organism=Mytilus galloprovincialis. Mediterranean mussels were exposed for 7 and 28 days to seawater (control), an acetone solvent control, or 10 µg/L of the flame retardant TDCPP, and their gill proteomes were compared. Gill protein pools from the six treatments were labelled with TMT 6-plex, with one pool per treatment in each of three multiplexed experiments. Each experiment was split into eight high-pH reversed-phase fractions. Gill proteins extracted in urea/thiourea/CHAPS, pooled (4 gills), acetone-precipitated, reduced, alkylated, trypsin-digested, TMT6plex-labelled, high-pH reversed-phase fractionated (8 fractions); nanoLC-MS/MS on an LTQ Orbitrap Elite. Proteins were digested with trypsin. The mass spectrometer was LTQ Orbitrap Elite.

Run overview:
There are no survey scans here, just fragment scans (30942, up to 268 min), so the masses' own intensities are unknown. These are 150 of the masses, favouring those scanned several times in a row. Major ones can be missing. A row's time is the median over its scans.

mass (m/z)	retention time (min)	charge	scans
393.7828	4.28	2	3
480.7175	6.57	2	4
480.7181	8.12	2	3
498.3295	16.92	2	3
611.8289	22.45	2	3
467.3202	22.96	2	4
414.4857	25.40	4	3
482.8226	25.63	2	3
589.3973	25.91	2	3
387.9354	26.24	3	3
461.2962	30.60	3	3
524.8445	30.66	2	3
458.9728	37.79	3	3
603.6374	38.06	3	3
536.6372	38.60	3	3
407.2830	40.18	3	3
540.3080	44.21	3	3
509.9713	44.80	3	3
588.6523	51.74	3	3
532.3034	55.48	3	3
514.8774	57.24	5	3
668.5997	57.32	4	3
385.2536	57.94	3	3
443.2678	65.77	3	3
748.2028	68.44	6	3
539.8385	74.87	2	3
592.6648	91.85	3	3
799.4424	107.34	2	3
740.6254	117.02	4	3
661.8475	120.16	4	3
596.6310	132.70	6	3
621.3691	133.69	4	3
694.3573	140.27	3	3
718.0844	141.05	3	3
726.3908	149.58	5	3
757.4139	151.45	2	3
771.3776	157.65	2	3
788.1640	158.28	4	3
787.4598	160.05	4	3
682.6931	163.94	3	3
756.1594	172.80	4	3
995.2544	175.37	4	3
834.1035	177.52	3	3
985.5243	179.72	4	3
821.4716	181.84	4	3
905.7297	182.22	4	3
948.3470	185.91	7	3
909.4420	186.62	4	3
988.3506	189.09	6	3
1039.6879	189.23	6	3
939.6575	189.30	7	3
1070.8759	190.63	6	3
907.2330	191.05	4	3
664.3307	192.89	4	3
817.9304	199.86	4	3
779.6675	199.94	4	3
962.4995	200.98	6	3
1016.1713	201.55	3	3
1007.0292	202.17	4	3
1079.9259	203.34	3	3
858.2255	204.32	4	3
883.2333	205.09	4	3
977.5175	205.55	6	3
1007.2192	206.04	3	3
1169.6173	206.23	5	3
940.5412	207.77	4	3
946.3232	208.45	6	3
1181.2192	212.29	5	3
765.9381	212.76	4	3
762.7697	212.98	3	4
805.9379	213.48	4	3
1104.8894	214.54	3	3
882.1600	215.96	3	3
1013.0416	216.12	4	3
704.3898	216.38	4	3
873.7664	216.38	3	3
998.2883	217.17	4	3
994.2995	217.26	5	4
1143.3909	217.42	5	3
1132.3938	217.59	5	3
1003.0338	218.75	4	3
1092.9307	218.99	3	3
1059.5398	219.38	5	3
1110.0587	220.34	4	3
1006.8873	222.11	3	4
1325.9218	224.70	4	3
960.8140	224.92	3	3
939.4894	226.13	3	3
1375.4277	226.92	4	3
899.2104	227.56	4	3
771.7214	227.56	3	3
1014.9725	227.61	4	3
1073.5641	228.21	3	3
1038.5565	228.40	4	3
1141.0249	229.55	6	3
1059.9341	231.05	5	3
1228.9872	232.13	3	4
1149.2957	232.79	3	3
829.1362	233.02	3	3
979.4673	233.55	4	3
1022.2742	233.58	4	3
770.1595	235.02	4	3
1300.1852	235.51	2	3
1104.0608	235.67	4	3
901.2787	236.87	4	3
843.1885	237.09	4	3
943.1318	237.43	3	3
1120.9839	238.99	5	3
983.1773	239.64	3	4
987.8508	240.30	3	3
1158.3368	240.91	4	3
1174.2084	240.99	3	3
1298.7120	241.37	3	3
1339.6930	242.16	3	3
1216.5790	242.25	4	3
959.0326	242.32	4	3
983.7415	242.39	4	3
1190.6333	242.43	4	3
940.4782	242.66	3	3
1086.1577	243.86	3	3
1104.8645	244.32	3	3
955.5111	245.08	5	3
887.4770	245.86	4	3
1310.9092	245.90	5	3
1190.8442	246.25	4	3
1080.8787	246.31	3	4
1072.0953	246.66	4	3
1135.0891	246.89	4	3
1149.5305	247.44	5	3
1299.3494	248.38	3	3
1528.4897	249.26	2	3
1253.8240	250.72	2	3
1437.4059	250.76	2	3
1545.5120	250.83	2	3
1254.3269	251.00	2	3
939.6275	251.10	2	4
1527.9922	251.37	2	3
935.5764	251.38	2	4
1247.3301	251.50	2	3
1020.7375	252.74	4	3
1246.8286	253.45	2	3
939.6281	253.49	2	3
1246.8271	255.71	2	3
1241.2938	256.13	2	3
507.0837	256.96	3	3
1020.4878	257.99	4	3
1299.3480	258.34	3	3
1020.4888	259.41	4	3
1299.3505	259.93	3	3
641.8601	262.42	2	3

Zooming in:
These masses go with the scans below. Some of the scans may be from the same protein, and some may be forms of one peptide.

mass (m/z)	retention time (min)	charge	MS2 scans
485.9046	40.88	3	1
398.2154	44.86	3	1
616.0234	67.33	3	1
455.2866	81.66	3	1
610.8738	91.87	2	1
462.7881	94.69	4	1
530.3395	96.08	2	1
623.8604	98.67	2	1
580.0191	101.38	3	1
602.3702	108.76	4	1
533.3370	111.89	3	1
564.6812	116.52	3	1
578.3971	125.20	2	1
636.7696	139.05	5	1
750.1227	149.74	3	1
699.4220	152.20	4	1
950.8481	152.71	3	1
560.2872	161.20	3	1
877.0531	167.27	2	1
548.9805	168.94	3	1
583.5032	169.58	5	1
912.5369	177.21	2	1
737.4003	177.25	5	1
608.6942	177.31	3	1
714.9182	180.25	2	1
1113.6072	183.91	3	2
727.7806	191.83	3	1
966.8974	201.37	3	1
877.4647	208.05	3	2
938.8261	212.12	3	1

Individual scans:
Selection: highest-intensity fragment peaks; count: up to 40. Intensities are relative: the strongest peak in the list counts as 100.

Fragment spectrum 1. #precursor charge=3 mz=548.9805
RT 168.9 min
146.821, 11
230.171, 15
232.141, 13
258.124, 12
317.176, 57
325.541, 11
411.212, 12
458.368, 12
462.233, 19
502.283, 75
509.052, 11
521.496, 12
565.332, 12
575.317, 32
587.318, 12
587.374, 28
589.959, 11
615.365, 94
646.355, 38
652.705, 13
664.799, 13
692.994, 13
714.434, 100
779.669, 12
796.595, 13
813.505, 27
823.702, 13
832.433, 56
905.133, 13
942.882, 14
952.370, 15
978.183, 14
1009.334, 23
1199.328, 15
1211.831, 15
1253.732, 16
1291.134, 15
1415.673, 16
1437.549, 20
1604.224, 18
Peak identities: 232.14 (y2 +GR), 462.23 (y4 +TE), 575.32 (y5 +I), 646.36 (y6 +A), 832.43 (y7 +W), 502.28 (b3 +[TMT6plex]-GQS), 615.37 (b4 +L), 714.43 (b5 +V), 813.51 (b6 +V), 587.37 (a4), 258.12 (int(WA)), 230.17 (intact tag)
Potential peptides:
#1 [TMT6plex]-GQSLVVWAITEGR (0.99)
From: Glutamate synthase (NADPH/NADH) (MGAL_10B036620, A0A8B6CAD4)

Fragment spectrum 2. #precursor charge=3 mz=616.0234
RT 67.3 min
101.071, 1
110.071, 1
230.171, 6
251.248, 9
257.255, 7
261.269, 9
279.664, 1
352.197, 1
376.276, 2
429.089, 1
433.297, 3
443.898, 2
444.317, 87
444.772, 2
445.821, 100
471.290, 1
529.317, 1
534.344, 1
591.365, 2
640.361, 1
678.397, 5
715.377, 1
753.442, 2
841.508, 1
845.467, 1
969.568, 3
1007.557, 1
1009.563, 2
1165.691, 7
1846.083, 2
Peak identities: 376.28 (y1 +K[TMT6plex]), 433.30 (y2 +G), 534.34 (y3 +T), 591.37 (y4 +G), 678.40 (y5 +S), 279.66 (b3^2 +[TMT6plex]-GRD), 841.51 (b6 +VIA), 969.57 (b7 +Q), 640.36 (b4-NH3), 753.44 (b5-NH3), 101.07 (imm Q), 230.17 (intact tag)
Potential peptides:
#1 [TMT6plex]-GRDVIAQAQSGTGK[TMT6plex] (0.90)
From: RNA helicase (MGAL_10B032389, A0A8B6F7Z1)

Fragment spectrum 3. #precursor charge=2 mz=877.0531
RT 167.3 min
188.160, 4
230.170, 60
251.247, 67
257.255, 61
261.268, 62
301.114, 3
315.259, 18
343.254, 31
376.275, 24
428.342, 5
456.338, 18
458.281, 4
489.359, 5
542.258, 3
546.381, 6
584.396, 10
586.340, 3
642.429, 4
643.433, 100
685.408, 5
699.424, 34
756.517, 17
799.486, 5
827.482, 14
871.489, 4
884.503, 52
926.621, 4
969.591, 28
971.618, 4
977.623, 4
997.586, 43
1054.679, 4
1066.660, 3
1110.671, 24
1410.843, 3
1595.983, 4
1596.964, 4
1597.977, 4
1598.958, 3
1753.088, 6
Peak identities: 376.28 (y1 +K[TMT6plex]), 489.36 (y2 +I), 546.38 (y3 +G), 643.43 (y4 +P), 756.52 (y5 +I), 926.62 (y7 +GI), 1054.68 (y8 +Q), 1410.84 (y11 +LQD), 343.25 (b1 +[TMT6plex]-L), 456.34 (b2 +L), 584.40 (b3 +Q), 699.42 (b4 +D), 827.48 (b5 +Q), 884.50 (b6 +G), 997.59 (b7 +I), 1110.67 (b8 +I), 315.26 (a1), 428.34 (a2), 799.49 (a5), 969.59 (a7), 1753.09 (precursor), 301.11 (int(DQG)), 230.17 (intact tag)
Potential peptides:
#1 [TMT6plex]-LLQDQGIIPGIK[TMT6plex] (0.99)
From: Fructose-bisphosphate aldolase (MGAL_10B028849, A0A8B6BVI8)

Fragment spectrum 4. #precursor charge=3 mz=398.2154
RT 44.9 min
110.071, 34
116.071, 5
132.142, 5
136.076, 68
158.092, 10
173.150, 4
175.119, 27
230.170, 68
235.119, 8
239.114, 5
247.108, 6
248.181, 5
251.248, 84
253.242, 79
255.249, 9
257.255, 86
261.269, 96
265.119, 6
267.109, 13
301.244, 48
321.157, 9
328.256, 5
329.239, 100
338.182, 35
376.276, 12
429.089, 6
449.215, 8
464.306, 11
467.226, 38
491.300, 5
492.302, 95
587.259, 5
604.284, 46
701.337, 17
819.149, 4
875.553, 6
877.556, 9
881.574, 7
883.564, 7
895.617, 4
Peak identities: 175.12 (y1 +R), 338.18 (y2 +Y), 467.23 (y3 +E), 604.28 (y4 +H), 701.34 (y5 +P), 329.24 (b1 +[TMT6plex]-V), 492.30 (b2 +Y), 158.09 (y1-NH3), 321.16 (y2-NH3), 449.22 (y3-H2O), 587.26 (y4-NH3), 301.24 (a1), 464.31 (a2), 235.12 (int(PH)), 239.11 (int(HE-CO)), 267.11 (int(HE)), 110.07 (imm H), 136.08 (imm Y), 230.17 (intact tag)
Potential peptides:
#1 [TMT6plex]-VYPHEYR (0.99)
From: Glutamate synthase (NADPH/NADH) (MGAL_10B036620, A0A8B6CAD4)

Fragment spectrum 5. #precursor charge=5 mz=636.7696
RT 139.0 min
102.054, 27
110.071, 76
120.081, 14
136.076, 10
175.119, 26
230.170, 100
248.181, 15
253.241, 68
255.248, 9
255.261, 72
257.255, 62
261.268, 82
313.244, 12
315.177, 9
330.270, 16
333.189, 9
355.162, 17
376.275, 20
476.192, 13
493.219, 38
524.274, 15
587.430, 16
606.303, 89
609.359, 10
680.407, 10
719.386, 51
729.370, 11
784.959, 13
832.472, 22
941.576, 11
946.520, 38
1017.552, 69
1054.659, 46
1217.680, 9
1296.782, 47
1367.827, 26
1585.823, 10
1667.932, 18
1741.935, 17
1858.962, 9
Peak identities: 175.12 (y1 +R), 333.19 (y3 +GT), 493.22 (y4 +C[Carbamidomethyl]), 606.30 (y5 +I), 719.39 (y6 +I), 832.47 (y7 +L), 946.52 (y8 +N), 1017.55 (y9 +A), 1741.94 (y13), 587.43 (b1 +[TMT6plex]-K[TMT6plex]), 941.58 (b5), 1054.66 (b6 +I), 1296.78 (b8 +IE), 1367.83 (b9 +A), 315.18 (y3-H2O), 476.19 (y4-NH3), 355.16 (int(PGEA)), 680.41 (int(HK[TMT6plex]AN)), 102.05 (imm E), 110.07 (imm H), 230.17 (intact tag)
Potential peptides:
#1 [TMT6plex]-K[TMT6plex]PGEAIIEAAETHK[TMT6plex]ANLIIC[Carbamidomethyl]GTR (0.99)
From: UspA domain-containing protein (MGAL_10B067044, A0A8B6GA85)

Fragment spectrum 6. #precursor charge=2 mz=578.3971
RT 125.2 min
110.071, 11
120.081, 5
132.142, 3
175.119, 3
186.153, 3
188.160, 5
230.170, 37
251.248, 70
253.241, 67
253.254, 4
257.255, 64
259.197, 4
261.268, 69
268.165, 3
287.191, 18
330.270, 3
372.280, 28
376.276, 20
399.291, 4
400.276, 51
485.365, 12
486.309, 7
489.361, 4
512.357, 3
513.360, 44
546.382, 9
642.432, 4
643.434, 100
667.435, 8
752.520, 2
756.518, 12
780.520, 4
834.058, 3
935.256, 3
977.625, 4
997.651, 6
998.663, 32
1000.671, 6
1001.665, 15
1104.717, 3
Compared with scan 3, the neutral mass is about 597.31 Da lighter. The peaks in common include scan 3's y1, y2, y3, y4 and y5. Shifted by that mass: that scan's b6 to 287.19 (b1 here), b7 to 400.28 (b2 here), b8 to 513.36 (b3 here).
Peak identities: 376.28 (y1 +K[TMT6plex]), 489.36 (y2 +I), 546.38 (y3 +G), 643.43 (y4 +P), 756.52 (y5 +I), 287.19 (b1 +[TMT6plex]-G), 400.28 (b2 +I), 513.36 (b3 +I), 667.44 (b5 +PG), 780.52 (b6 +I), 259.20 (a1), 372.28 (a2), 485.37 (a3), 752.52 (a6), 268.17 (int(IPG)), 230.17 (intact tag)
Potential peptides:
#1 [TMT6plex]-GIIPGIK[TMT6plex] (0.98)
From: Fructose-bisphosphate aldolase (MGAL_10B028849, A0A8B6BVI8)

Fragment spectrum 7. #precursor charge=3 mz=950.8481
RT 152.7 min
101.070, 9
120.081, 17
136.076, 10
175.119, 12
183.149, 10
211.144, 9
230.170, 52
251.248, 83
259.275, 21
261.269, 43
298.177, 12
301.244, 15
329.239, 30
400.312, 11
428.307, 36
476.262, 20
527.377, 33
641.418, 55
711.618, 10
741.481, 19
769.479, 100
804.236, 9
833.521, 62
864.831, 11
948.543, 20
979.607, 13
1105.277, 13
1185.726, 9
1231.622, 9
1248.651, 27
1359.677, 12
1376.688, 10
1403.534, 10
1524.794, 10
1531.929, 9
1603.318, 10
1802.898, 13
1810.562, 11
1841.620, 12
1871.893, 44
Peak identities: 175.12 (y1 +R), 476.26 (y4 +PGF), 833.52 (y5 +K[TMT6plex]), 948.54 (y6 +D), 1248.65 (y9 +GQD), 329.24 (b1 +[TMT6plex]-V), 428.31 (b2 +V), 527.38 (b3 +V), 641.42 (b4 +N), 769.48 (b5 +Q), 979.61 (b7 +PI), 1231.62 (y9-NH3), 1359.68 (y10-NH3), 301.24 (a1), 400.31 (a2), 741.48 (a5), 183.15 (int(PI-CO)), 211.14 (int(PI)), 298.18 (int(PIS)), 101.07 (imm Q), 120.08 (imm F), 230.17 (intact tag)
Potential peptides:
#1 [TMT6plex]-VVVNQPISFNFQGQDDK[TMT6plex]PGFR (0.99)
From: a variant or close relative of Uncharacterized protein (MGAL_10B012551, A0A8B6H523)

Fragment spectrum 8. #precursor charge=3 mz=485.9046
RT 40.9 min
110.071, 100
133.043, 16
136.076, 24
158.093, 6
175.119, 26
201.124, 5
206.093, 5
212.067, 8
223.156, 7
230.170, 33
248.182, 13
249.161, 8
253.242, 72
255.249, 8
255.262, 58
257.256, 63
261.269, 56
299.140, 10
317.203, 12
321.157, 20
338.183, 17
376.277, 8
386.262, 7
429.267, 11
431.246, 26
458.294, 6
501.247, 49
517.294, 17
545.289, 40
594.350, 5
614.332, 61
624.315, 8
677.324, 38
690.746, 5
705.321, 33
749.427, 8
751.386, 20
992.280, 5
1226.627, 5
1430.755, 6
Peak identities: 175.12 (y1 +R), 338.18 (y2 +Y), 501.25 (y3 +Y), 614.33 (y4 +L), 751.39 (y5 +H), 317.20 (b1 +[TMT6plex]-S), 431.25 (b2 +N), 545.29 (b3 +N), 705.32 (b4 +C[Carbamidomethyl]), 158.09 (y1-NH3), 321.16 (y2-NH3), 517.29 (a3), 677.32 (a4), 110.07 (imm H), 133.04 (imm C(cam)), 136.08 (imm Y), 230.17 (intact tag)
Potential peptides:
#1 [TMT6plex]-SNNC[Carbamidomethyl]HLYYR (0.99)
From: a variant or close relative of Uncharacterized protein (MGAL_10B012551, A0A8B6H523)

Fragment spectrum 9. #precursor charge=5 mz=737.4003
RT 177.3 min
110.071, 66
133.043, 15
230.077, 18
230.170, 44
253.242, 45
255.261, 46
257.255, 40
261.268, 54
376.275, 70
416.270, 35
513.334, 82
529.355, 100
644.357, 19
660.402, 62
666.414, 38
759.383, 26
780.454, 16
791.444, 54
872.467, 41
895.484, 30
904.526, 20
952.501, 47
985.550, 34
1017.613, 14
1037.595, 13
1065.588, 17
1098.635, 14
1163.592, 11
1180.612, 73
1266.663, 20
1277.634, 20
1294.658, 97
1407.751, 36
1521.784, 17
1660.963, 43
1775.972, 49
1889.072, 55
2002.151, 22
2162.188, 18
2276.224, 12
Peak identities: 376.28 (y1 +K[TMT6plex]), 513.33 (y2 +H), 660.40 (y3 +F), 791.44 (y4 +M), 904.53 (y5 +I), 1017.61 (y6 +L), 1660.96 (y10), 1775.97 (y11 +D), 1889.07 (y12 +L), 2002.15 (y13 +L), 2162.19 (y14 +C[Carbamidomethyl]), 2276.22 (y15 +N), 416.27 (b2 +[TMT6plex]-SV), 529.36 (b3 +L), 666.41 (b4 +H), 780.45 (b5 +N), 895.48 (b6 +D), 952.50 (b7 +G), 1065.59 (b8 +L), 1180.61 (b9 +D), 1294.66 (b10 +N), 1407.75 (b11 +I), 1521.78 (b12 +N), 1163.59 (b9-NH3), 1277.63 (b10-NH3), 1037.60 (a8), 1266.66 (a10), 230.08 (int(ND)), 644.36 (int(DGNK[TMT6plex])), 110.07 (imm H), 133.04 (imm C(cam)), 230.17 (intact tag)
Potential peptides:
#1 [TMT6plex]-SVLHNDGLDNINC[Carbamidomethyl]LLDGNK[TMT6plex]DLIMFHK[TMT6plex] (0.99)
From: Lysine-specific demethylase 8 (MGAL_10B018325, A0A8B6EKY0)

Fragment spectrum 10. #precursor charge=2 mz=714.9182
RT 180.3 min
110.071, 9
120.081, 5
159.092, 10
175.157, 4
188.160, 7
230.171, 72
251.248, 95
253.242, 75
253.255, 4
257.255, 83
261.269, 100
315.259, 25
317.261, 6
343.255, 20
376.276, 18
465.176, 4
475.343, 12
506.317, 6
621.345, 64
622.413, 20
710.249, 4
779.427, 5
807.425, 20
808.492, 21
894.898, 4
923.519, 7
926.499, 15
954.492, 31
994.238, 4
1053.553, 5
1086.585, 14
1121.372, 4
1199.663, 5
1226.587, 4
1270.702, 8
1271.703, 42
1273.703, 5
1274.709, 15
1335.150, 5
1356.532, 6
Peak identities: 376.28 (y1 +K[TMT6plex]), 475.34 (y2 +V), 622.41 (y3 +F), 808.49 (y4 +W), 923.52 (y5 +D), 1086.59 (y6 +Y), 343.26 (b1 +[TMT6plex]-I), 506.32 (b2 +Y), 621.35 (b3 +D), 807.43 (b4 +W), 954.49 (b5 +F), 1053.55 (b6 +V), 315.26 (a1), 779.43 (a4), 926.50 (a5), 465.18 (int(YDW)), 120.08 (imm F), 159.09 (imm W), 230.17 (intact tag)
Potential peptides:
#1 [TMT6plex]-IYDWFVK[TMT6plex] (0.99)
From: Transaldolase (MGAL_10B014335, A0A8B6FQW6)

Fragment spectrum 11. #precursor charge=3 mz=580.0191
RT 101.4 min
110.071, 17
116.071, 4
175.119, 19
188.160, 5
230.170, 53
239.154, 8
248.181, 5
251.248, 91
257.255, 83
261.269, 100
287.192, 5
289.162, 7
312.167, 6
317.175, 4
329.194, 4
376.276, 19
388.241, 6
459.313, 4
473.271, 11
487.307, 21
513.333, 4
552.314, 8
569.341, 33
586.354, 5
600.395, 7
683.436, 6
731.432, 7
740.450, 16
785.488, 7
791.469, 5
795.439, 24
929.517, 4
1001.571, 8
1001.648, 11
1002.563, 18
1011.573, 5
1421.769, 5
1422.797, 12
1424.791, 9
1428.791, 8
Peak identities: 175.12 (y1 +R), 569.34 (y5), 795.44 (y7 +PE), 287.19 (b1 +[TMT6plex]-G), 473.27 (b2 +W), 586.35 (b3 +I), 552.31 (y5-NH3), 230.17 (intact tag)
Potential peptides:
#1 [TMT6plex]-GWIK[TMT6plex]PEPPVTR (0.99)
From: Glutamate synthase (NADPH/NADH) (MGAL_10B036620, A0A8B6CAD4)

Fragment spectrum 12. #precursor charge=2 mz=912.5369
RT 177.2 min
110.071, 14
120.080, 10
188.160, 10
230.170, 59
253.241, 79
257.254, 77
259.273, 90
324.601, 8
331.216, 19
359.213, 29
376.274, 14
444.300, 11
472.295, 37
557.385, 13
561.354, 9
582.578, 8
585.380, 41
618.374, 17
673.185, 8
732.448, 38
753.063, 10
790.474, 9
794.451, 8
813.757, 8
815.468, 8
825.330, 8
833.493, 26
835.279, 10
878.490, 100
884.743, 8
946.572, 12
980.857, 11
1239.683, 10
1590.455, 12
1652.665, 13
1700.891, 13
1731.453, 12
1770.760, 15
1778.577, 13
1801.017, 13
Peak identities: 376.27 (y1 +K[TMT6plex]), 561.35 (y3 +GQ), 618.37 (y4 +G), 878.49 (y6 +PY), 1239.68 (y9 +FTL), 359.21 (b1 +[TMT6plex]-E), 472.30 (b2 +L), 585.38 (b3 +L), 732.45 (b4 +F), 833.49 (b5 +T), 946.57 (b6 +L), 331.22 (a1), 444.30 (a2), 557.39 (a3), 120.08 (imm F), 230.17 (intact tag)
Potential peptides:
#1 [TMT6plex]-ELLFTLPYGGQK[TMT6plex] (0.99)
From: Caspase family p20 domain-containing protein (MGAL_10B085794, A0A8B6GPT5)

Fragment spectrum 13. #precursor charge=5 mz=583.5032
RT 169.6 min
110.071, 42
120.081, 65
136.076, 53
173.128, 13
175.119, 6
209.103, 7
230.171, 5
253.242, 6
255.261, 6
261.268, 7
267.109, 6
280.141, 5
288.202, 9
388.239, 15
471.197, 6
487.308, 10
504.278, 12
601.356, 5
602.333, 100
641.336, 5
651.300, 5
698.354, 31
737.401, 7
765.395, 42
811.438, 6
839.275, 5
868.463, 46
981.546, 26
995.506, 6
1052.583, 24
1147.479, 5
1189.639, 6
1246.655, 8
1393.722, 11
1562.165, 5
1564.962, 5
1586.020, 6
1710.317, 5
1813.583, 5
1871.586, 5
Peak identities: 175.12 (y1 +R), 288.20 (y2 +I), 504.28 (y4 +SE), 641.34 (y5 +H), 698.35 (y6 +G), 811.44 (y7 +L), 868.46 (y8 +G), 981.55 (y9 +L), 1052.58 (y10 +A), 1189.64 (y11 +H), 1246.66 (y12 +G), 1393.72 (y13 +F), 388.24 (b2 +[TMT6plex]-TG), 487.31 (b3 +V), 602.33 (b4 +D), 765.40 (b5 +Y), 995.51 (b7-H2O), 737.40 (a5), 209.10 (int(AH)), 267.11 (int(HE)), 280.14 (int(AAH)), 471.20 (int(HEFG)), 110.07 (imm H), 120.08 (imm F), 136.08 (imm Y), 230.17 (intact tag)
Potential peptides:
#1 [TMT6plex]-TGVDYFTVAAHEFGHALGLGHSEIR (0.99)
From: Matrix metalloproteinase-14 (Membrane-inserted) (MGAL_10B064187, A0A8B6GWE8)

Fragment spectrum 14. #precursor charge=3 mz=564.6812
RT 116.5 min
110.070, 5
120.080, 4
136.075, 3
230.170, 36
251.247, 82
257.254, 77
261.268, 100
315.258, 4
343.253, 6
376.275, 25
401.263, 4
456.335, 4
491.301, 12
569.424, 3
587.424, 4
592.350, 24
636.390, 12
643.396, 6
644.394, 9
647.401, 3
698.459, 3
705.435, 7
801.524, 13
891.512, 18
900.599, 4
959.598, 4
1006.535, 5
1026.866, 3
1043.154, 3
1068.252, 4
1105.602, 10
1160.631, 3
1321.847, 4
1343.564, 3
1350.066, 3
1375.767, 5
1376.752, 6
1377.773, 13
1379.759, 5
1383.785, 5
Peak identities: 376.28 (y1 +K[TMT6plex]), 491.30 (y2 +D), 592.35 (y3 +T), 705.44 (y4 +L), 891.51 (y5 +W), 1006.54 (y6 +D), 1105.60 (y7 +V), 587.42 (b1 +[TMT6plex]-K[TMT6plex]), 801.52 (b3 +VD), 401.26 (b3^2), 230.17 (intact tag)
Potential peptides:
#1 [TMT6plex]-K[TMT6plex]VDWLTDK[TMT6plex] (0.99)
From: RNA helicase (MGAL_10B032389, A0A8B6F7Z1)

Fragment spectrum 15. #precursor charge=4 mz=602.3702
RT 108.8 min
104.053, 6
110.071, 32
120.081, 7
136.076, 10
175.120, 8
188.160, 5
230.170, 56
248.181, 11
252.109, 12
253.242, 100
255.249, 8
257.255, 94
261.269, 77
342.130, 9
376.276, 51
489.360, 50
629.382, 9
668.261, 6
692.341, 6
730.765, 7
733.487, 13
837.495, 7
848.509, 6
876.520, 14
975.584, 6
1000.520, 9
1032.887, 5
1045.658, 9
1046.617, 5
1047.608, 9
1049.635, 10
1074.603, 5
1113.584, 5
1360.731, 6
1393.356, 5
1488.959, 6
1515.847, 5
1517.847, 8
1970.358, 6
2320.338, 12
Peak identities: 376.28 (y1 +K[TMT6plex]), 489.36 (y2 +L), 733.49 (y4 +MI), 848.51 (y5 +D), 1074.60 (y7 +PE), 837.50 (b8^2), 342.13 (int(PED)), 104.05 (imm M), 136.08 (imm Y), 230.17 (intact tag)
Potential peptides:
#1 [TMT6plex]-K[TMT6plex]YK[TMT6plex]PQPEDMILK[TMT6plex] (0.90)
From: EF-hand domain-containing protein (MGAL_10B084533, A0A8B6ETD0)

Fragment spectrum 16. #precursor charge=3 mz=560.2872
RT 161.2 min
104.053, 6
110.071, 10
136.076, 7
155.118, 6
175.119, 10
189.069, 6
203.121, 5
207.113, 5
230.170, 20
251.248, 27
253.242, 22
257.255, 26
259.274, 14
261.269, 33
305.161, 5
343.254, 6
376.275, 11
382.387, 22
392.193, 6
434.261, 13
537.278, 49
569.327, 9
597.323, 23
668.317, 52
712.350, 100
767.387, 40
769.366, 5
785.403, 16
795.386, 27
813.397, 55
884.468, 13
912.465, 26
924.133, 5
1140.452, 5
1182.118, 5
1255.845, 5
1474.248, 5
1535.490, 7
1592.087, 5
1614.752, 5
Peak identities: 175.12 (y1 +R), 537.28 (y5), 668.32 (y6 +M), 767.39 (y7 +V), 434.26 (b2 +[TMT6plex]-FG), 597.32 (b3 +Y), 712.35 (b4 +D), 813.40 (b5 +T), 912.47 (b6 +V), 305.16 (y2-NH3), 392.19 (y3-NH3), 795.39 (b5-H2O), 569.33 (a3), 785.40 (a5), 884.47 (a6), 189.07 (int(MG)), 104.05 (imm M), 136.08 (imm Y), 230.17 (intact tag)
Potential peptides:
#1 [TMT6plex]-FGYDTVVMGASFR (0.99)
From: Transaldolase (MGAL_10B014335, A0A8B6FQW6)

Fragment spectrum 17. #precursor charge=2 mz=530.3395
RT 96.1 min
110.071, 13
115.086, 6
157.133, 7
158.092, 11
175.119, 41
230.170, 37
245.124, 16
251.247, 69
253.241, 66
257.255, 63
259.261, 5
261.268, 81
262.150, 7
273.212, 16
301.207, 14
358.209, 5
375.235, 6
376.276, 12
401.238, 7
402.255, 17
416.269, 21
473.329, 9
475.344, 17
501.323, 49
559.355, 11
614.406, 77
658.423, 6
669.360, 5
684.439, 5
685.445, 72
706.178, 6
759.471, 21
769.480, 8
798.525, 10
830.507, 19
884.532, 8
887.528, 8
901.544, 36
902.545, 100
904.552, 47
Peak identities: 175.12 (y1 +R), 262.15 (y2 +S), 375.24 (y3 +L), 559.36 (y5 +LA), 658.42 (y6 +V), 759.47 (y7 +T), 301.21 (b1 +[TMT6plex]-A), 402.26 (b2 +T), 501.32 (b3 +V), 614.41 (b4 +L), 685.45 (b5 +A), 798.53 (b6 +L), 158.09 (y1-NH3), 245.12 (y2-NH3), 358.21 (y3-NH3), 273.21 (a1), 473.33 (a3), 230.17 (intact tag)
Potential peptides:
#1 [TMT6plex]-ATVLALSR (0.99)
From: Fructose-bisphosphate aldolase (MGAL_10B028849, A0A8B6BVI8)

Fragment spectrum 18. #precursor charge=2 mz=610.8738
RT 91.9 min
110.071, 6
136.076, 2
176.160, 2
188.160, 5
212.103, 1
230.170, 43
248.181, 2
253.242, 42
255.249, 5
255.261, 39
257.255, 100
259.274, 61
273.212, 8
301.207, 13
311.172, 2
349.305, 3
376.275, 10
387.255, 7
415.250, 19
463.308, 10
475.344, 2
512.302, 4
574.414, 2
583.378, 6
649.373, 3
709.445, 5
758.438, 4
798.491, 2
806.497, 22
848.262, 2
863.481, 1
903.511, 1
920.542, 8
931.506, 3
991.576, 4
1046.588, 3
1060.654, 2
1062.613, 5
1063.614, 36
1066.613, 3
Peak identities: 376.28 (y1 +K[TMT6plex]), 463.31 (y2 +S), 709.45 (y4 +VF), 806.50 (y5 +P), 920.54 (y6 +N), 301.21 (b1 +[TMT6plex]-A), 415.25 (b2 +N), 512.30 (b3 +P), 758.44 (b5 +VF), 903.51 (y6-NH3), 273.21 (a1), 387.26 (a2), 311.17 (int(NPV)), 230.17 (intact tag)
Potential peptides:
#1 [TMT6plex]-ANPVFSK[TMT6plex] (0.99)
From: Uncharacterized protein (MGAL_10B012551, A0A8B6H523)

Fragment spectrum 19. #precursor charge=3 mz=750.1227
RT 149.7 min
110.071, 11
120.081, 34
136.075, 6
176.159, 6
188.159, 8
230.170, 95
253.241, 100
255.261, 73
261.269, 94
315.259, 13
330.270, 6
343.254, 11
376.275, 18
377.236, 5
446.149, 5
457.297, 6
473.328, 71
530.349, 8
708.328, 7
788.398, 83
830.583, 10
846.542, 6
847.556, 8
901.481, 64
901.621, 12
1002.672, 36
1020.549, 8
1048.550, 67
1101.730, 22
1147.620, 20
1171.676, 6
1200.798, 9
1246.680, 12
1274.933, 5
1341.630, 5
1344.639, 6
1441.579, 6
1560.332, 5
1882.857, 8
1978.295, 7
Peak identities: 376.28 (y1 +K[TMT6plex]), 473.33 (y2 +P), 830.58 (y3 +K[TMT6plex]), 901.62 (y4 +A), 1002.67 (y5 +T), 1101.73 (y6 +V), 1200.80 (y7 +V), 343.25 (b1 +[TMT6plex]-I), 457.30 (b2 +N), 788.40 (b5 +TDD), 901.48 (b6 +L), 1048.55 (b7 +F), 1147.62 (b8 +V), 1246.68 (b9 +V), 315.26 (a1), 530.35 (a3), 1020.55 (a7), 446.15 (int(NTDD)), 120.08 (imm F), 230.17 (intact tag)
Potential peptides:
#1 [TMT6plex]-INTDDLFVVTAK[TMT6plex]PK[TMT6plex] (0.99)
From: Caspase family p20 domain-containing protein (MGAL_10B085794, A0A8B6GPT5)

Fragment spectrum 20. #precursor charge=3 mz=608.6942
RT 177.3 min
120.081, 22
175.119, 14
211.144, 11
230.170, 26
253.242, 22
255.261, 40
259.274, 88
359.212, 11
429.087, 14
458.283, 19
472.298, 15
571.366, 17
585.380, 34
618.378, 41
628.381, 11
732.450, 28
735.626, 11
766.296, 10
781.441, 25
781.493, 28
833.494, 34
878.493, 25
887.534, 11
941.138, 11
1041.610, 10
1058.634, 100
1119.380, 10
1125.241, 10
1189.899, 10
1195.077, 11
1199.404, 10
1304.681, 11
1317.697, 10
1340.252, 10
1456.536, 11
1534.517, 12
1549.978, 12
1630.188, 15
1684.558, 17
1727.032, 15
The same neutral mass as scan 12, in a different charge state and at about the same time. Recurring here: scan 12's b1, b2, b3, b4, b5, y4 and y6.
Peak identities: 618.38 (y4), 781.44 (y5 +Y), 878.49 (y6 +P), 359.21 (b1 +[TMT6plex]-E), 472.30 (b2 +L), 585.38 (b3 +L), 732.45 (b4 +F), 833.49 (b5 +T), 120.08 (imm F), 230.17 (intact tag)
Potential peptides:
#1 [TMT6plex]-ELLFTLPYGGQK[TMT6plex] (0.99)
From: Caspase family p20 domain-containing protein (MGAL_10B085794, A0A8B6GPT5)

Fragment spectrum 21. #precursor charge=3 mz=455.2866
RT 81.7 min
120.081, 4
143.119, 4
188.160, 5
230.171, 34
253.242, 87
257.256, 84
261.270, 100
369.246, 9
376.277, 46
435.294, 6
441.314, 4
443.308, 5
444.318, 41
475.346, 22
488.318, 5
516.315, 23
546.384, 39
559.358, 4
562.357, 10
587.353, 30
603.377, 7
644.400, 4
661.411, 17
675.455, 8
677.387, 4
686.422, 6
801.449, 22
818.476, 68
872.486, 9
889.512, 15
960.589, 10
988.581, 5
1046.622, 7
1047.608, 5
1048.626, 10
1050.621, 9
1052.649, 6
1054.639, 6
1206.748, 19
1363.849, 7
Peak identities: 376.28 (y1 +K[TMT6plex]), 475.35 (y2 +V), 546.38 (y3 +A), 661.41 (y4 +D), 818.48 (b5), 889.51 (b6 +A), 988.58 (b7 +V), 516.32 (b2-NH3), 587.35 (b3-NH3), 686.42 (b4-NH3), 801.45 (b5-NH3), 872.49 (b6-NH3), 960.59 (a7), 1363.85 (precursor), 120.08 (imm F), 230.17 (intact tag)
Potential peptides:
#1 [TMT6plex]-RFAVDAVK[TMT6plex] (0.99)
From: Transaldolase (MGAL_10B014335, A0A8B6FQW6)

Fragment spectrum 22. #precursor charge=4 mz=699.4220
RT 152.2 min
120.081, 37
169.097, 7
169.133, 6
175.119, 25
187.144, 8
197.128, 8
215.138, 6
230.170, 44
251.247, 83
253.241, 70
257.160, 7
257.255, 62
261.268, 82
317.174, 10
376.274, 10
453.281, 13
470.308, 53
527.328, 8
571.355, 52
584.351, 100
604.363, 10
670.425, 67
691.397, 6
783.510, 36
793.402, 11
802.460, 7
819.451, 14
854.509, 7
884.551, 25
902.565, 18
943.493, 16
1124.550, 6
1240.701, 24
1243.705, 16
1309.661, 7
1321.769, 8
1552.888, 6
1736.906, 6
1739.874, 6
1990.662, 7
Peak identities: 175.12 (y1 +R), 470.31 (y4 +PVV), 571.36 (y5 +T), 670.43 (y6 +V), 783.51 (y7 +L), 884.55 (y8 +T), 257.16 (y2-NH3), 453.28 (y4-NH3), 120.08 (imm F), 230.17 (intact tag)
Potential peptides:
#1 [TMT6plex]-YK[TMT6plex]K[TMT6plex]EEIVEGFTLVTPVVR (0.90)
From: Ras GTPase-activating protein 1 (MGAL_10B047925, A0A8B6GMW1)

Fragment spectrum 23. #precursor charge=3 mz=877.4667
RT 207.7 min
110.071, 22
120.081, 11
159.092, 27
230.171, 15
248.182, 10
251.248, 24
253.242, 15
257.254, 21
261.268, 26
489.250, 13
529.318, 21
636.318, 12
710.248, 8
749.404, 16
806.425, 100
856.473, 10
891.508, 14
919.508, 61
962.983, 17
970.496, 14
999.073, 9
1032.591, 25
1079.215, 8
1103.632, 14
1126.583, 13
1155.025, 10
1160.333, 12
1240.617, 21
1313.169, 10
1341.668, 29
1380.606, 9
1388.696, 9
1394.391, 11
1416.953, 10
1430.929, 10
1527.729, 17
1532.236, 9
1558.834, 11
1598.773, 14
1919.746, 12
Peak identities: 970.50 (y8), 1126.58 (y10 +GV), 1240.62 (y11 +N), 1341.67 (y12 +T), 1598.77 (y14 +AW), 489.25 (b3 +[TMT6plex]-GSD), 636.32 (b4 +F), 749.40 (b5 +L), 806.43 (b6 +G), 919.51 (b7 +I), 1032.59 (b8 +L), 1103.63 (b9 +A), 891.51 (a7), 110.07 (imm H), 120.08 (imm F), 159.09 (imm W), 230.17 (intact tag)
Potential peptides:
#1 [TMT6plex]-GSDFLGILAWTNGVDLETVHTR (0.99)
From: Uncharacterized protein (AM593_04984, A0A3R5Q1G5)

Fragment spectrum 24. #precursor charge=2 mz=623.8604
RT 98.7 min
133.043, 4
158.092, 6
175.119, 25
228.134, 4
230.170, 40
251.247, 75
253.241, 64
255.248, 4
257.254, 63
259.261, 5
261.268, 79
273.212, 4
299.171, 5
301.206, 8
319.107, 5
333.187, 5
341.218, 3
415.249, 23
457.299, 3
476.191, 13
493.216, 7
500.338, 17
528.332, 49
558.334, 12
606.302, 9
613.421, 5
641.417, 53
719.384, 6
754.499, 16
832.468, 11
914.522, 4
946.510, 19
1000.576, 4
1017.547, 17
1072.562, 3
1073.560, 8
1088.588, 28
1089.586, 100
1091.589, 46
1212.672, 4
Against scan 5, the neutral mass is about 1933.11 Da lighter. The peaks in common include scan 5's y1, y3, y4, y5, y6, y7 and y8.
Peak identities: 175.12 (y1 +R), 333.19 (y3 +GT), 493.22 (y4 +C[Carbamidomethyl]), 606.30 (y5 +I), 719.38 (y6 +I), 832.47 (y7 +L), 946.51 (y8 +N), 301.21 (b1 +[TMT6plex]-A), 415.25 (b2 +N), 528.33 (b3 +L), 641.42 (b4 +I), 754.50 (b5 +I), 914.52 (b6 +C[Carbamidomethyl]), 158.09 (y1-NH3), 476.19 (y4-NH3), 273.21 (a1), 500.34 (a3), 613.42 (a4), 319.11 (int(C[Carbamidomethyl]GT)), 341.22 (int(NLI)), 133.04 (imm C(cam)), 230.17 (intact tag)
Potential peptides:
#1 [TMT6plex]-ANLIIC[Carbamidomethyl]GTR (0.99)
From: UspA domain-containing protein (MGAL_10B067044, A0A8B6GA85)

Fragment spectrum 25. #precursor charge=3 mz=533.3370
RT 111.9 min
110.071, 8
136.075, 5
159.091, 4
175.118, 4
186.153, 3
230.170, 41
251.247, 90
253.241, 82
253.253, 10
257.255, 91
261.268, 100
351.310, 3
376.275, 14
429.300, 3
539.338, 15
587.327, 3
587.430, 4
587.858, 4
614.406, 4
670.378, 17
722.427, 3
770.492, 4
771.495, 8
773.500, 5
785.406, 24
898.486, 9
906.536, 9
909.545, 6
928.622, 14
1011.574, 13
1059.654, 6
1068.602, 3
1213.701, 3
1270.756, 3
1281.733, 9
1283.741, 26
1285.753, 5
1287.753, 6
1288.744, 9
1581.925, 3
Peak identities: 376.28 (y1 +K[TMT6plex]), 539.34 (y2 +Y), 670.38 (y3 +M), 785.41 (y4 +D), 898.49 (y5 +I), 1011.57 (y6 +L), 587.43 (b1 +[TMT6plex]-K[TMT6plex]), 928.62 (b4 +LID), 1059.65 (b5 +M), 136.08 (imm Y), 230.17 (intact tag)
Potential peptides:
#1 [TMT6plex]-K[TMT6plex]LIDMYK[TMT6plex] (0.99)
From: Transaldolase (MGAL_10B014335, A0A8B6FQW6)

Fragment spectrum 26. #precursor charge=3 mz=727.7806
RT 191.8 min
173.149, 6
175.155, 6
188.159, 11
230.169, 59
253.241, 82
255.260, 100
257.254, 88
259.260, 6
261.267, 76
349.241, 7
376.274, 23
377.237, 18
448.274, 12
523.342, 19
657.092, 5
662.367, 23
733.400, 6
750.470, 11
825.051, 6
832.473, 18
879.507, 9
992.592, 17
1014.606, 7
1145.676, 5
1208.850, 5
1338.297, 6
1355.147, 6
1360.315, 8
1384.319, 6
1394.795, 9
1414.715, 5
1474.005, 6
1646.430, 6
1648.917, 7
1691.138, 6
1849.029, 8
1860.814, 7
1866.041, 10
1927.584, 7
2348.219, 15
Peak identities: 376.27 (y1 +K[TMT6plex]), 523.34 (y2 +F), 750.47 (y4 +NL), 879.51 (y5 +E), 992.59 (y6 +L), 377.24 (b1 +[TMT6plex]-F), 448.27 (b2 +A), 662.37 (b4 +VD), 733.40 (b5 +A), 832.47 (b6 +V), 349.24 (a1), 230.17 (intact tag)
Potential peptides:
#1 [TMT6plex]-FAVDAVK[TMT6plex]LENLFK[TMT6plex] (0.99)
From: Transaldolase (MGAL_10B014335, A0A8B6FQW6)

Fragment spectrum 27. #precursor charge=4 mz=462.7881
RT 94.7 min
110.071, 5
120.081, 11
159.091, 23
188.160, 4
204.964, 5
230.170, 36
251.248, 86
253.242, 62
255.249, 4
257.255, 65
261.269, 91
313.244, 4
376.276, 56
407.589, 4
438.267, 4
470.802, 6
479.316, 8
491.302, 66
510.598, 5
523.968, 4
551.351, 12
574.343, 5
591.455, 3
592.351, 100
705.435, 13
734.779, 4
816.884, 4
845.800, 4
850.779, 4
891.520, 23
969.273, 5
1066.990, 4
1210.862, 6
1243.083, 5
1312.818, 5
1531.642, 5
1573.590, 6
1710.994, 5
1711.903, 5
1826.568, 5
Compared with scan 14, the neutral mass is about 156.10 Da heavier. Shared peaks include scan 14's y1, y2, y3, y4 and y5. Moved by the same mass, divided by the ion's charge: scan 14's b3^2 to 479.32 (b4^2 here).
Peak identities: 376.28 (y1 +K[TMT6plex]), 491.30 (y2 +D), 592.35 (y3 +T), 705.44 (y4 +L), 891.52 (y5 +W), 479.32 (b4^2), 574.34 (y3-H2O), 470.80 (b4-NH3^2), 159.09 (imm W), 230.17 (intact tag)
Potential peptides:
#1 [TMT6plex]-RK[TMT6plex]VDWLTDK[TMT6plex] (0.99)
From: RNA helicase (MGAL_10B032389, A0A8B6F7Z1)

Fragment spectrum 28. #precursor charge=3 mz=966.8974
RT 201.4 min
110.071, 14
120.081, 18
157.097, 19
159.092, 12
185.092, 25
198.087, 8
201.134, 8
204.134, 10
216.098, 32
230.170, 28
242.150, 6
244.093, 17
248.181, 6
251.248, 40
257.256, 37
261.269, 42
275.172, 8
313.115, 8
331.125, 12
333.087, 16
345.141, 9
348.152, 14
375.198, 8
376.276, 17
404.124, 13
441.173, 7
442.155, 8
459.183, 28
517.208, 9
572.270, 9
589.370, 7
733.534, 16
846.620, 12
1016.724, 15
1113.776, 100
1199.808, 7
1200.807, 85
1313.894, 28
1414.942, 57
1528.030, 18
Peak identities: 376.28 (y1 +K[TMT6plex]), 733.53 (y2 +K[TMT6plex]), 846.62 (y3 +L), 1016.72 (y5 +GL), 1113.78 (y6 +P), 1200.81 (y7 +S), 1313.89 (y8 +I), 1414.94 (y9 +T), 1528.03 (y10 +L), 216.10 (b2 +NT), 331.13 (b3 +D), 459.18 (b4 +Q), 572.27 (b5 +I), 198.09 (b2-H2O), 313.12 (b3-H2O), 441.17 (b4-H2O), 442.16 (b4-NH3), 157.10 (int(SP-CO)), 185.09 (int(SP)), 242.15 (int(QI)), 244.09 (int(DQ)), 333.09 (int(GC[Carbamidomethyl]D)), 345.14 (int(TDQ)), 404.12 (int(AGC[Carbamidomethyl]D)), 230.17 (intact tag)
Potential peptides:
#1 NTDQILGLAGC[Carbamidomethyl]DLLTISPGLLK[TMT6plex]K[TMT6plex] (0.99)
From: Transaldolase (MGAL_10B014335, A0A8B6FQW6)

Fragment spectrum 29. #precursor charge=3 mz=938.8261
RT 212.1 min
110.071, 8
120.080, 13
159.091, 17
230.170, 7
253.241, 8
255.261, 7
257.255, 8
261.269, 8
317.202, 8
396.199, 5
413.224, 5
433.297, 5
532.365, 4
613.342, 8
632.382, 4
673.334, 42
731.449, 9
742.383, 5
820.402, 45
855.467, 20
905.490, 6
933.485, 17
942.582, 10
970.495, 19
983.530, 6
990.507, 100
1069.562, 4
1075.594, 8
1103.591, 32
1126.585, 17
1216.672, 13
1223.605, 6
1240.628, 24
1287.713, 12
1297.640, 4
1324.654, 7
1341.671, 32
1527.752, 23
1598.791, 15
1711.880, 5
Against scan 23, this peptide measures about 184.08 Da heavier. Shared peaks include that scan's y8, y10, y11, y12 and y14. Moved by the same mass: that scan's b3 to 673.33 (b5 here), b4 to 820.40 (b6 here), b5 to 933.49 (b7 here), b6 to 990.51 (b8 here), b7 to 1103.59 (b9 here).
Peak identities: 413.22 (y3 +HTR), 613.34 (y5 +TV), 742.38 (y6 +E), 855.47 (y7 +L), 970.50 (y8 +D), 1069.56 (y9 +V), 1126.59 (y10 +G), 1240.63 (y11 +N), 1341.67 (y12 +T), 1527.75 (y13 +W), 1598.79 (y14 +A), 1711.88 (y15 +L), 317.20 (b1 +[TMT6plex]-S), 673.33 (b5), 820.40 (b6 +F), 933.49 (b7 +L), 990.51 (b8 +G), 1103.59 (b9 +I), 1216.67 (b10 +L), 1287.71 (b11 +A), 396.20 (y3-NH3), 1223.61 (y11-NH3), 1324.65 (y12-NH3), 905.49 (a7), 1075.59 (a9), 110.07 (imm H), 120.08 (imm F), 159.09 (imm W), 230.17 (intact tag)
Potential peptides:
#1 [TMT6plex]-SPGSDFLGILAWTNGVDLETVHTR (0.99)
From: Uncharacterized protein (AM593_04984, A0A3R5Q1G5)

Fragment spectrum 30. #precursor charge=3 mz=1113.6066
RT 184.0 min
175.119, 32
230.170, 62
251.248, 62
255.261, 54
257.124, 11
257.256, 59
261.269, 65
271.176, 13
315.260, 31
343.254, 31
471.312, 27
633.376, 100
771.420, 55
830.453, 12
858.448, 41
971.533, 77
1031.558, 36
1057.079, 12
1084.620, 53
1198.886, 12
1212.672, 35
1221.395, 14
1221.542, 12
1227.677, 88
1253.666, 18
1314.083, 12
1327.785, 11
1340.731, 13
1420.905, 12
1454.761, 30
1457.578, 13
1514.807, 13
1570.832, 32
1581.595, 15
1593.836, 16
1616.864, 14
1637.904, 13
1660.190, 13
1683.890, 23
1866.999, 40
Peak identities: 175.12 (y1 +R), 633.38 (y5), 1031.56 (y9), 1227.68 (y11 +PV), 343.25 (b1 +[TMT6plex]-L), 471.31 (b2 +Q), 771.42 (b5 +GQD), 858.45 (b6 +S), 971.53 (b7 +L), 1084.62 (b8 +L), 1212.67 (b9 +Q), 1340.73 (b10 +Q), 271.18 (y2-NH3), 830.45 (y7-NH3), 1570.83 (y14-NH3), 315.26 (a1), 257.12 (int(QQ)), 230.17 (intact tag)
Potential peptides:
#1 [TMT6plex]-LQGQDSLLQQNPSLGFRPVPSVDMTLIR (0.90)
From: RNA helicase (MGAL_10B032389, A0A8B6F7Z1)

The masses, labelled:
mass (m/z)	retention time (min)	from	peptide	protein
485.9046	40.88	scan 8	[TMT6plex]-SNNC[Carbamidomethyl]HLYYR	a variant or close relative of Uncharacterized protein (A0A8B6H523)
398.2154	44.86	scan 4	[TMT6plex]-VYPHEYR	Glutamate synthase (NADPH/NADH) (A0A8B6CAD4)
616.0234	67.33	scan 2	[TMT6plex]-GRDVIAQAQSGTGK[TMT6plex]	RNA helicase (A0A8B6F7Z1)
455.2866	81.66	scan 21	[TMT6plex]-RFAVDAVK[TMT6plex]	Transaldolase (A0A8B6FQW6)
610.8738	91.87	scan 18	[TMT6plex]-ANPVFSK[TMT6plex]	Uncharacterized protein (A0A8B6H523)
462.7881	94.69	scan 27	[TMT6plex]-RK[TMT6plex]VDWLTDK[TMT6plex]	RNA helicase (A0A8B6F7Z1)
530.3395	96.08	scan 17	[TMT6plex]-ATVLALSR	Fructose-bisphosphate aldolase (A0A8B6BVI8)
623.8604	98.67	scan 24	[TMT6plex]-ANLIIC[Carbamidomethyl]GTR	UspA domain-containing protein (A0A8B6GA85)
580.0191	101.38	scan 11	[TMT6plex]-GWIK[TMT6plex]PEPPVTR	Glutamate synthase (NADPH/NADH) (A0A8B6CAD4)
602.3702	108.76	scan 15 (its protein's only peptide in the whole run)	[TMT6plex]-K[TMT6plex]YK[TMT6plex]PQPEDMILK[TMT6plex]	EF-hand domain-containing protein (A0A8B6ETD0) (rests on one peptide)
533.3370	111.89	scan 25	[TMT6plex]-K[TMT6plex]LIDMYK[TMT6plex]	Transaldolase (A0A8B6FQW6)
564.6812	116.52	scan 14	[TMT6plex]-K[TMT6plex]VDWLTDK[TMT6plex]	RNA helicase (A0A8B6F7Z1)
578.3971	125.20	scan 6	[TMT6plex]-GIIPGIK[TMT6plex]	Fructose-bisphosphate aldolase (A0A8B6BVI8)
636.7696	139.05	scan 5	[TMT6plex]-K[TMT6plex]PGEAIIEAAETHK[TMT6plex]ANLIIC[Carbamidomethyl]GTR	UspA domain-containing protein (A0A8B6GA85)
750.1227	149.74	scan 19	[TMT6plex]-INTDDLFVVTAK[TMT6plex]PK[TMT6plex]	Caspase family p20 domain-containing protein (A0A8B6GPT5)
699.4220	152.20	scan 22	[TMT6plex]-YK[TMT6plex]K[TMT6plex]EEIVEGFTLVTPVVR	Ras GTPase-activating protein 1 (A0A8B6GMW1)
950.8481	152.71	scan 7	[TMT6plex]-VVVNQPISFNFQGQDDK[TMT6plex]PGFR	a variant or close relative of Uncharacterized protein (A0A8B6H523)
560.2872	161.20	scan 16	[TMT6plex]-FGYDTVVMGASFR	Transaldolase (A0A8B6FQW6)
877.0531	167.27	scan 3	[TMT6plex]-LLQDQGIIPGIK[TMT6plex]	Fructose-bisphosphate aldolase (A0A8B6BVI8)
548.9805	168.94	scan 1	[TMT6plex]-GQSLVVWAITEGR	Glutamate synthase (NADPH/NADH) (A0A8B6CAD4)
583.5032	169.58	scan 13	[TMT6plex]-TGVDYFTVAAHEFGHALGLGHSEIR	Matrix metalloproteinase-14 (Membrane-inserted) (A0A8B6GWE8)
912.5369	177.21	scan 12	[TMT6plex]-ELLFTLPYGGQK[TMT6plex]	Caspase family p20 domain-containing protein (A0A8B6GPT5)
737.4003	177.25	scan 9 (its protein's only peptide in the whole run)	[TMT6plex]-SVLHNDGLDNINC[Carbamidomethyl]LLDGNK[TMT6plex]DLIMFHK[TMT6plex]	Lysine-specific demethylase 8 (A0A8B6EKY0) (rests on one peptide)
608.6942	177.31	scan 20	[TMT6plex]-ELLFTLPYGGQK[TMT6plex]	Caspase family p20 domain-containing protein (A0A8B6GPT5)
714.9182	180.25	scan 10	[TMT6plex]-IYDWFVK[TMT6plex]	Transaldolase (A0A8B6FQW6)
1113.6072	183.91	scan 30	[TMT6plex]-LQGQDSLLQQNPSLGFRPVPSVDMTLIR	RNA helicase (A0A8B6F7Z1)
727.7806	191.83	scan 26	[TMT6plex]-FAVDAVK[TMT6plex]LENLFK[TMT6plex]	Transaldolase (A0A8B6FQW6)
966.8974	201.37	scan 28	NTDQILGLAGC[Carbamidomethyl]DLLTISPGLLK[TMT6plex]K[TMT6plex]	Transaldolase (A0A8B6FQW6)
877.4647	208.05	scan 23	[TMT6plex]-GSDFLGILAWTNGVDLETVHTR	Uncharacterized protein (A0A3R5Q1G5)
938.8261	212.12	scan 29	[TMT6plex]-SPGSDFLGILAWTNGVDLETVHTR	Uncharacterized protein (A0A3R5Q1G5)

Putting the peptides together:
- Scans 1, 4 and 11: 3 peptides of Glutamate synthase (NADPH/NADH) (MGAL_10B036620, A0A8B6CAD4). These scans cover residues 169-175, 385-395 and 709-721 of its 749 residues.
- Scans 2, 14, 27 and 30: 4 peptides of RNA helicase (MGAL_10B032389, A0A8B6F7Z1). These scans cover residues 85-112, 223-236 and 436-444 of its 559 residues.
- Scans 3, 6 and 17: 3 peptides of Fructose-bisphosphate aldolase (MGAL_10B028849, A0A8B6BVI8). These scans cover residues 99-110 and 254-261 of its 365 residues.
- Scans 5 and 24: 2 peptides of UspA domain-containing protein (MGAL_10B067044, A0A8B6GA85). These scans cover residues 108-130 of its 160 residues.
- Scans 7, 8 and 18: 3 peptides of Uncharacterized protein (MGAL_10B012551, A0A8B6H523) or of its close relatives.
- Scans 10, 16, 21, 25, 26 and 28: 6 peptides of Transaldolase (MGAL_10B014335, A0A8B6FQW6). These scans cover residues 123-129, 192-198, 226-261 and 313-326 of its 330 residues.
- Scans 12, 19 and 20: 2 peptides of Caspase family p20 domain-containing protein (MGAL_10B085794, A0A8B6GPT5). These scans cover residues 57-68 and 638-651 of its 736 residues.
- Scans 23 and 29: 2 peptides of Uncharacterized protein (AM593_04984, A0A3R5Q1G5). These scans cover residues 20-43 of its 175 residues.